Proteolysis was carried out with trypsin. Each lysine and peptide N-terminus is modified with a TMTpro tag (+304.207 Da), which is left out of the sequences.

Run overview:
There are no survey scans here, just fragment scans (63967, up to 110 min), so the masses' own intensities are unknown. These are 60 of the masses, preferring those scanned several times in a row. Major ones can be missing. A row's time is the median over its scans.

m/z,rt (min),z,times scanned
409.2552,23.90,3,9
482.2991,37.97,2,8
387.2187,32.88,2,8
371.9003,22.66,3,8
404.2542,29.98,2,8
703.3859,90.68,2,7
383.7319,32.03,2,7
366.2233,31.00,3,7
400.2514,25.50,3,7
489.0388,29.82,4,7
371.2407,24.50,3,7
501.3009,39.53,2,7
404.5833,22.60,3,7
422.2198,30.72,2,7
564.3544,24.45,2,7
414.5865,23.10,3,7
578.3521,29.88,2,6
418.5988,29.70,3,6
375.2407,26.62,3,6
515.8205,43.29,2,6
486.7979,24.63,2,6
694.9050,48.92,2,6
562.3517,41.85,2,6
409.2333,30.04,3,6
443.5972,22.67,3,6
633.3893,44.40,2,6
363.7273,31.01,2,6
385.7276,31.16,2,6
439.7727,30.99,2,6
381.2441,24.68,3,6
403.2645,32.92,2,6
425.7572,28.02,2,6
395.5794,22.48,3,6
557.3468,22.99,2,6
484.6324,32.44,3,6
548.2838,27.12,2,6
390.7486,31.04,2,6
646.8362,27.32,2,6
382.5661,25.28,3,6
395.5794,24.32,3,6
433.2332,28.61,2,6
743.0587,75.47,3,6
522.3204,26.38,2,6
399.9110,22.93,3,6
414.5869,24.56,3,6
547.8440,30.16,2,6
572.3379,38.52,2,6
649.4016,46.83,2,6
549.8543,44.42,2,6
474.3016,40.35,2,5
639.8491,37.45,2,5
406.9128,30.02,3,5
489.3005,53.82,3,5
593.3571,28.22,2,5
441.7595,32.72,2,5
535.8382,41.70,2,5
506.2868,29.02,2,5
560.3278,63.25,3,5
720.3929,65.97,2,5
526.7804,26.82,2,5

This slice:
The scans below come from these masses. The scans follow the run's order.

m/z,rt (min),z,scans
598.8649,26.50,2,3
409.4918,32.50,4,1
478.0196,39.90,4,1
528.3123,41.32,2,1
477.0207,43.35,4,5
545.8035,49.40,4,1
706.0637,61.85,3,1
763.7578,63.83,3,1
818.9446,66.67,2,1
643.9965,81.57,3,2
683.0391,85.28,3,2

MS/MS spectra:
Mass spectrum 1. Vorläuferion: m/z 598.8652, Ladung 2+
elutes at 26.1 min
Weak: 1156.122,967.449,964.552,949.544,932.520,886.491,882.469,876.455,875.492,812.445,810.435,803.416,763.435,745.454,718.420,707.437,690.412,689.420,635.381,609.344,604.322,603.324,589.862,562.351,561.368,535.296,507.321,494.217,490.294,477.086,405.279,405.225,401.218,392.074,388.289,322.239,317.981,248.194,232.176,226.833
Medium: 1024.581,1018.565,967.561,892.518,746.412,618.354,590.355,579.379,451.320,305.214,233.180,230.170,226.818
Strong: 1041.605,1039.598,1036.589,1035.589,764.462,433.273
Call: GAGGAGAK
Certainty: very weak, 30%
Annotation: 305.214 [cleaved tag] | 405.279 [a2] | 433.273 [b2] | 451.320 [y1] | 490.294 [b3] | 561.368 [y3-H2O] | 562.351 [y3-NH3] | 579.379 [y3] | 589.862 [prec-H2O^2] | 590.355 [prec-NH3^2] | 618.354 [b5] | 690.412 [y5-NH3] | 707.437 [y5] | 718.420 [a7] | 746.412 [b7] | 764.462 [y6]

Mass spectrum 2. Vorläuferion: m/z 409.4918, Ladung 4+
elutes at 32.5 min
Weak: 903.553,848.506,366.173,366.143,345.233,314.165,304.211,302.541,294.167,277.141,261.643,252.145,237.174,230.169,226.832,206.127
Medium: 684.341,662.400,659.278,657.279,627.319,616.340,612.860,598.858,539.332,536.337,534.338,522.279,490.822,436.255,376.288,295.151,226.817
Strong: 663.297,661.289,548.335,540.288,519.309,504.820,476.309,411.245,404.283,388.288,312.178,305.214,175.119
Call: VDKGSEVHR
Certainty: very strong, 99%
Annotation: 175.119 [y1] | 206.127 [y3^2] | 261.643 [y4-H2O^2] | 294.167 [y2-H2O] | 295.151 [y2-NH3] | 305.214 [cleaved tag] | 312.178 [y2] | 314.165 [y5^2] | 376.288 [a1] | 404.283 [b1] | 411.245 [y3] | 476.309 [b3^2] | 504.820 [b4^2] | 519.309 [b2] | 522.279 [y4-H2O] | 539.332 [b5-H2O^2] | 540.288 [y4] | 548.335 [b5^2] | 612.860 [b6^2] | 616.340 [y8^2] | 627.319 [y5] | 684.341 [y6]

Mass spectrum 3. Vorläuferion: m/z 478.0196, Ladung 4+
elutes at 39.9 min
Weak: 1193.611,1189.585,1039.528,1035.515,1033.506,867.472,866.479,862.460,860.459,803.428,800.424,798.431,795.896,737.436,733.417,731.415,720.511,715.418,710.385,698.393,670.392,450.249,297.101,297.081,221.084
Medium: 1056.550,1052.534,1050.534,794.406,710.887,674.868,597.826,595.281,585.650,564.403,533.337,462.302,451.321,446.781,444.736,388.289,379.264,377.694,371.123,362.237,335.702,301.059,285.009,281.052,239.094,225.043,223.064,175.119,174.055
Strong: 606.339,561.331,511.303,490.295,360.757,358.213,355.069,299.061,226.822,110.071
Call: GQAHW(kyn)EGDIKR
Certainty: strong, 90%
Annotation: 110.071 [H immonium] | 175.119 [y1] | 360.757 [y3^2] | 362.237 [b1] | 444.736 [b5^2] | 446.781 [y5^2] | 450.249 [y8^3] | 462.302 [a2] | 490.295 [b2] | 511.303 [y6^2] | 533.337 [a3] | 561.331 [b3] | 595.281 [b8^2] | 597.826 [y7-NH3^2] | 606.339 [y7^2] | 670.392 [a4] | 674.868 [y8^2] | 698.393 [b4] | 710.385 [y9^2] | 710.887 [y9^2 iso1] | 720.511 [y3]

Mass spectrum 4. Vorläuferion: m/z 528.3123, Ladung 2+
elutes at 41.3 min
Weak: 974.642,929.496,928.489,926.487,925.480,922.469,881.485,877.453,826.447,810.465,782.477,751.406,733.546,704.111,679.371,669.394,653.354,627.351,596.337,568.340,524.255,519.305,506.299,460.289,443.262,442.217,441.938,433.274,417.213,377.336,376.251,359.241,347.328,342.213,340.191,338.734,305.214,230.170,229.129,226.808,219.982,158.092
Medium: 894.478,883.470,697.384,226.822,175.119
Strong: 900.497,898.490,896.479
Call: AGYTIAR
Certainty: very strong, 99%
Annotation: 158.092 [y1-NH3] | 175.119 [y1] | 229.129 [y2-NH3] | 305.214 [cleaved tag] | 342.213 [y3-NH3] | 359.241 [y3] | 376.251 [b1] | 433.274 [b2] | 443.262 [y4-NH3] | 460.289 [y4] | 519.305 [prec-H2O^2] | 568.340 [a3] | 596.337 [b3] | 669.394 [a4] | 679.371 [b4-H2O] | 697.384 [b4] | 782.477 [a5] | 810.465 [b5]

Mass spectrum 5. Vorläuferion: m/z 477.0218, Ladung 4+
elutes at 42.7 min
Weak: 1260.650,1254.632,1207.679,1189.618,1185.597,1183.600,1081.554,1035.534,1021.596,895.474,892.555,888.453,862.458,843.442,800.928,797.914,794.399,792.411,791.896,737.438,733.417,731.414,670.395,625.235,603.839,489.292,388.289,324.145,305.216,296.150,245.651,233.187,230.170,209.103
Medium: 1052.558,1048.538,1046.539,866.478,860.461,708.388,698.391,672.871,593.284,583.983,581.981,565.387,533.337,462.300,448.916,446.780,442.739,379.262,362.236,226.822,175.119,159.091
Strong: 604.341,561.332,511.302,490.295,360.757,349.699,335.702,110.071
Relative to scan 3, this peptide measures about 3.99 Da lighter. The peaks in common include scan 3's b1, b2, b3, b4, y1, y3^2, y5^2 and y6^2. Moved by the same mass, divided by the ion's charge: scan 3's b5^2 to 442.739, b8^2 to 593.284, y7^2 to 604.341, y8^2 to 672.871, y8^3 to 448.916.
Call: GQAHWEGDIKR
Certainty: very strong, 99%
Annotation: 110.071 [H immonium] | 159.091 [W immonium] | 175.119 [y1] | 209.103 [internal AH] | 296.150 [internal HW-CO] | 305.216 [cleaved tag] | 324.145 [internal HW] | 349.699 [b4^2] | 360.757 [y3^2] | 362.236 [b1] | 442.739 [b5^2] | 446.780 [y5^2] | 448.916 [y8^3] | 462.300 [a2] | 490.295 [b2] | 511.302 [y6^2] | 533.337 [a3] | 561.332 [b3] | 593.284 [b8^2] | 604.341 [y7^2] | 670.395 [a4] | 672.871 [y8^2] | 698.391 [b4] | 708.388 [y9^2] | 892.555 [y5] | 1021.596 [y6] | 1207.679 [y7]

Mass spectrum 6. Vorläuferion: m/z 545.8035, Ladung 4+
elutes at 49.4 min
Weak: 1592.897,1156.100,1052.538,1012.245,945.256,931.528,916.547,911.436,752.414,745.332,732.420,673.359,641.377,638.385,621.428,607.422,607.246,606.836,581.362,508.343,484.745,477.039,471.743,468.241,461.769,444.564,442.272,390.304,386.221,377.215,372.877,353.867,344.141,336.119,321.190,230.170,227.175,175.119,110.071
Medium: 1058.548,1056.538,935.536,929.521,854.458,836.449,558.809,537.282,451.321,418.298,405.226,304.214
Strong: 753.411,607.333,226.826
Call: IYGDTIPGHQ(deam)ADKR
Certainty: strong, 95%
Annotation: 110.071 [H immonium] | 175.119 [y1] | 304.214 [y2^2] | 336.119 [internal YGD] | 353.867 [y6^3] | 372.877 [y7^3] | 390.304 [a1] | 405.226 [y8^3] | 418.298 [b1] | 461.769 [y5^2] | 558.809 [y7^2] | 581.362 [b2] | 607.246 [internal PGHQ(deam)AD] | 607.333 [y8^2] | 607.422 [y2] | 638.385 [b3] | 753.411 [b4] | 836.449 [b5-H2O] | 854.458 [b5]

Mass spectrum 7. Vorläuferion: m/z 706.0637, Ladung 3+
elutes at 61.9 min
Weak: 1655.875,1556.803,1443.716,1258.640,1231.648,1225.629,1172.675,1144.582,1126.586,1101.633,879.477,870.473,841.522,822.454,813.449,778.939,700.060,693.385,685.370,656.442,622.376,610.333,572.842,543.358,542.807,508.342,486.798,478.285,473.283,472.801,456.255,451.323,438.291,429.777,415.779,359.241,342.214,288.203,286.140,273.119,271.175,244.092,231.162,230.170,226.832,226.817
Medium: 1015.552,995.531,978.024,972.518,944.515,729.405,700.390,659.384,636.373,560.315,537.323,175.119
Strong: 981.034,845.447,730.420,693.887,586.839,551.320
Call: RVIGQNEAVDAVSNAIR
Certainty: very strong, 99%
Annotation: 175.119 [y1] | 231.162 [b1^2] | 244.092 [internal NE] | 271.175 [y2-NH3] | 273.119 [internal SNA] | 286.140 [internal AVD] | 288.203 [y2] | 342.214 [y3-NH3] | 359.241 [y3] | 429.777 [b5^2] | 456.255 [y4-NH3] | 473.283 [y4] | 478.285 [b6-NH3^2] | 486.798 [b6^2] | 542.807 [b7-NH3^2] | 543.358 [b2-NH3] | 551.320 [b7^2] | 560.315 [y5] | 586.839 [b8^2] | 636.373 [b9^2] | 656.442 [b3-NH3] | 659.384 [y6] | 685.370 [b10-NH3^2] | 693.887 [b10^2] | 700.060 [prec-H2O^3] | 700.390 [prec-NH3^3] | 729.405 [b11^2] | 730.420 [y7] | 778.939 [b12^2] | 813.449 [b13-H2O^2] | 822.454 [b13^2] | 841.522 [b5-NH3] | 845.447 [y8] | 870.473 [b14-H2O^2] | 879.477 [b14^2] | 944.515 [y9] | 1015.552 [y10] | 1101.633 [b7] | 1126.586 [y11-H2O] | 1172.675 [b8] | 1258.640 [y12] | 1443.716 [y14] | 1556.803 [y15] | 1655.875 [y16]

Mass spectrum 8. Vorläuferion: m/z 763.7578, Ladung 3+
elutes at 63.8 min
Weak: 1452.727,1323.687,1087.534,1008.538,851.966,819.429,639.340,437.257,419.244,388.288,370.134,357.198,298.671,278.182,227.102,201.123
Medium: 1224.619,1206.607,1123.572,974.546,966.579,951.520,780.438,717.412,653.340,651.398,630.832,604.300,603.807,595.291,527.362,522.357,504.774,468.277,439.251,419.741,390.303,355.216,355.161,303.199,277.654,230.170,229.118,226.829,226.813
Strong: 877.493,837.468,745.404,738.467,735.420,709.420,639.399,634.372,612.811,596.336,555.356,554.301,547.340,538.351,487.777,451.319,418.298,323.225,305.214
Call: YQLQNGDTVEVVTSK
Certainty: very strong, 99%
Annotation: 305.214 [cleaved tag] | 451.319 [y1] | 468.277 [b1] | 538.351 [y2] | 596.336 [b2] | 639.399 [y3] | 709.420 [b3] | 738.467 [y4] | 951.520 [b5] | 966.579 [y6] | 1008.538 [b6] | 1123.572 [b7] | 1206.607 [b8-H2O] | 1224.619 [b8] | 1323.687 [b9] | 1452.727 [b10]

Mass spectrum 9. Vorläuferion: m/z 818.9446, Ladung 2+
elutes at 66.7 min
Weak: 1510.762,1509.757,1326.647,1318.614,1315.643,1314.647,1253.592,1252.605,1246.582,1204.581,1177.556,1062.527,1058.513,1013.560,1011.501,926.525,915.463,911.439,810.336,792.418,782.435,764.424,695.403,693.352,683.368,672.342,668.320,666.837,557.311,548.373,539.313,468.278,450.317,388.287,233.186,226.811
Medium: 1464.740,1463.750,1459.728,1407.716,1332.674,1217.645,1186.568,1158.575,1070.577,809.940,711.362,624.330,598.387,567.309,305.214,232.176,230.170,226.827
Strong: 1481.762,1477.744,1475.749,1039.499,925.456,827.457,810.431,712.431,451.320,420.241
Call: DFGSVDNFK
Certainty: very strong, 99%
Annotation: 305.214 [cleaved tag] | 420.241 [b1] | 451.320 [y1] | 539.313 [a2] | 567.309 [b2] | 598.387 [y2] | 624.330 [b3] | 683.368 [a4] | 693.352 [b4-H2O] | 695.403 [y3-NH3] | 711.362 [b4] | 712.431 [y3] | 782.435 [a5] | 792.418 [b5-H2O] | 809.940 [prec-H2O^2] | 810.431 [b5] | 827.457 [y4] | 925.456 [b6] | 926.525 [y5] | 1011.501 [a7] | 1013.560 [y6] | 1039.499 [b7] | 1070.577 [y7] | 1158.575 [a8] | 1186.568 [b8] | 1217.645 [y8]

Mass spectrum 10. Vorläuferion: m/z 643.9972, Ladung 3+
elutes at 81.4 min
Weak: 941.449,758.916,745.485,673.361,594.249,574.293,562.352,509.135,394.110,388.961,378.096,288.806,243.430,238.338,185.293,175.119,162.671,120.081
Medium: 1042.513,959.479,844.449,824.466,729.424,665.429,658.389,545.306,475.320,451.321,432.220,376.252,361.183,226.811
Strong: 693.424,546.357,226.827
Call: AVAFMM(ox)DDALLAGER
Certainty: very strong, 98%
Annotation: 120.081 [F immonium] | 175.119 [y1] | 361.183 [y3] | 376.252 [b1] | 378.096 [internal M(ox)DD] | 394.110 [internal MM(ox)D] | 432.220 [y4] | 475.320 [b2] | 509.135 [internal MM(ox)DD] | 545.306 [y5] | 546.357 [b3] | 658.389 [y6] | 665.429 [a4] | 693.424 [b4] | 729.424 [y7] | 824.466 [b5] | 844.449 [y8] | 959.479 [y9] | 1042.513 [y10-CH4SO]

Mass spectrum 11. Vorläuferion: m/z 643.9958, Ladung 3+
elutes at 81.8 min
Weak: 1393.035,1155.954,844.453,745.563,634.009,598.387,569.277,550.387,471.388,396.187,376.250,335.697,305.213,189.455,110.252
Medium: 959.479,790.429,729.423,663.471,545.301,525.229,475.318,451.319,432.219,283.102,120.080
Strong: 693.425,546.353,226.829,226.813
Same precursor as scan 10 and at about the same time. Recurring here: that scan's b2, b3, b4, y4, y5, y7, y8 and y9.
Call: AVAFMM(ox)DDALLAGER
Certainty: weak, 55%
Other contenders: AVAFM(ox)MDDALLAGER, weak, 45%
Annotation for the first candidate: 120.080 [F immonium] | 305.213 [cleaved tag] | 376.250 [b1] | 432.219 [y4] | 475.318 [b2] | 545.301 [y5] | 546.353 [b3] | 693.425 [b4] | 729.423 [y7] | 844.453 [y8] | 959.479 [y9]

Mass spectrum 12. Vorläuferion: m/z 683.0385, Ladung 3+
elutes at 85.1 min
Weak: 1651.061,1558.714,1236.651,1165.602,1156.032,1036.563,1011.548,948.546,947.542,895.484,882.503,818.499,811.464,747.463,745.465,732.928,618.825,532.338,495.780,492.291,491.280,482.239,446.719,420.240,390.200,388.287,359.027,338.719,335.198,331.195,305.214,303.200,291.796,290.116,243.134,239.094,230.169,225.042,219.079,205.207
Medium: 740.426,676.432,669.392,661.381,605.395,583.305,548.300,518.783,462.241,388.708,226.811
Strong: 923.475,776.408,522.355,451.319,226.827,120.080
Call: DAGLDFIEAAAM(ox)AK
Certainty: very strong, 99%
Annotation: 120.080 [F immonium] | 219.079 [internal AM(ox)] | 243.134 [internal IE] | 290.116 [internal AAM(ox)] | 303.200 [y3-CH4SO^2] | 305.214 [cleaved tag] | 335.198 [y3^2] | 390.200 [internal FIE] | 420.240 [b1] | 451.319 [y1] | 491.280 [b2] | 522.355 [y2] | 548.300 [b3] | 605.395 [y3-CH4SO] | 661.381 [b4] | 669.392 [y3] | 676.432 [y4-CH4SO] | 740.426 [y4] | 747.463 [y5-CH4SO] | 776.408 [b5] | 811.464 [y5] | 818.499 [y6-CH4SO] | 882.503 [y6] | 895.484 [a6] | 923.475 [b6] | 947.542 [y7-CH4SO] | 948.546 [y7-CH4SO iso1] | 1011.548 [y7] | 1036.563 [b7] | 1165.602 [b8]

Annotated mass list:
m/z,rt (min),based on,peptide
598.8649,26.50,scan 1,GAGGAGAK (only a guess)
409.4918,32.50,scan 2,VDKGSEVHR
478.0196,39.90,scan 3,GQAHW(kyn)EGDIKR
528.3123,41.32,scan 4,AGYTIAR
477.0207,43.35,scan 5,GQAHWEGDIKR
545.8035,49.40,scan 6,IYGDTIPGHQ(deam)ADKR
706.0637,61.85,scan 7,RVIGQNEAVDAVSNAIR
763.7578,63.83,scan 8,YQLQNGDTVEVVTSK
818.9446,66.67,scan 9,DFGSVDNFK
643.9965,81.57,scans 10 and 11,AVAFMM(ox)DDALLAGER
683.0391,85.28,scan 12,DAGLDFIEAAAM(ox)AK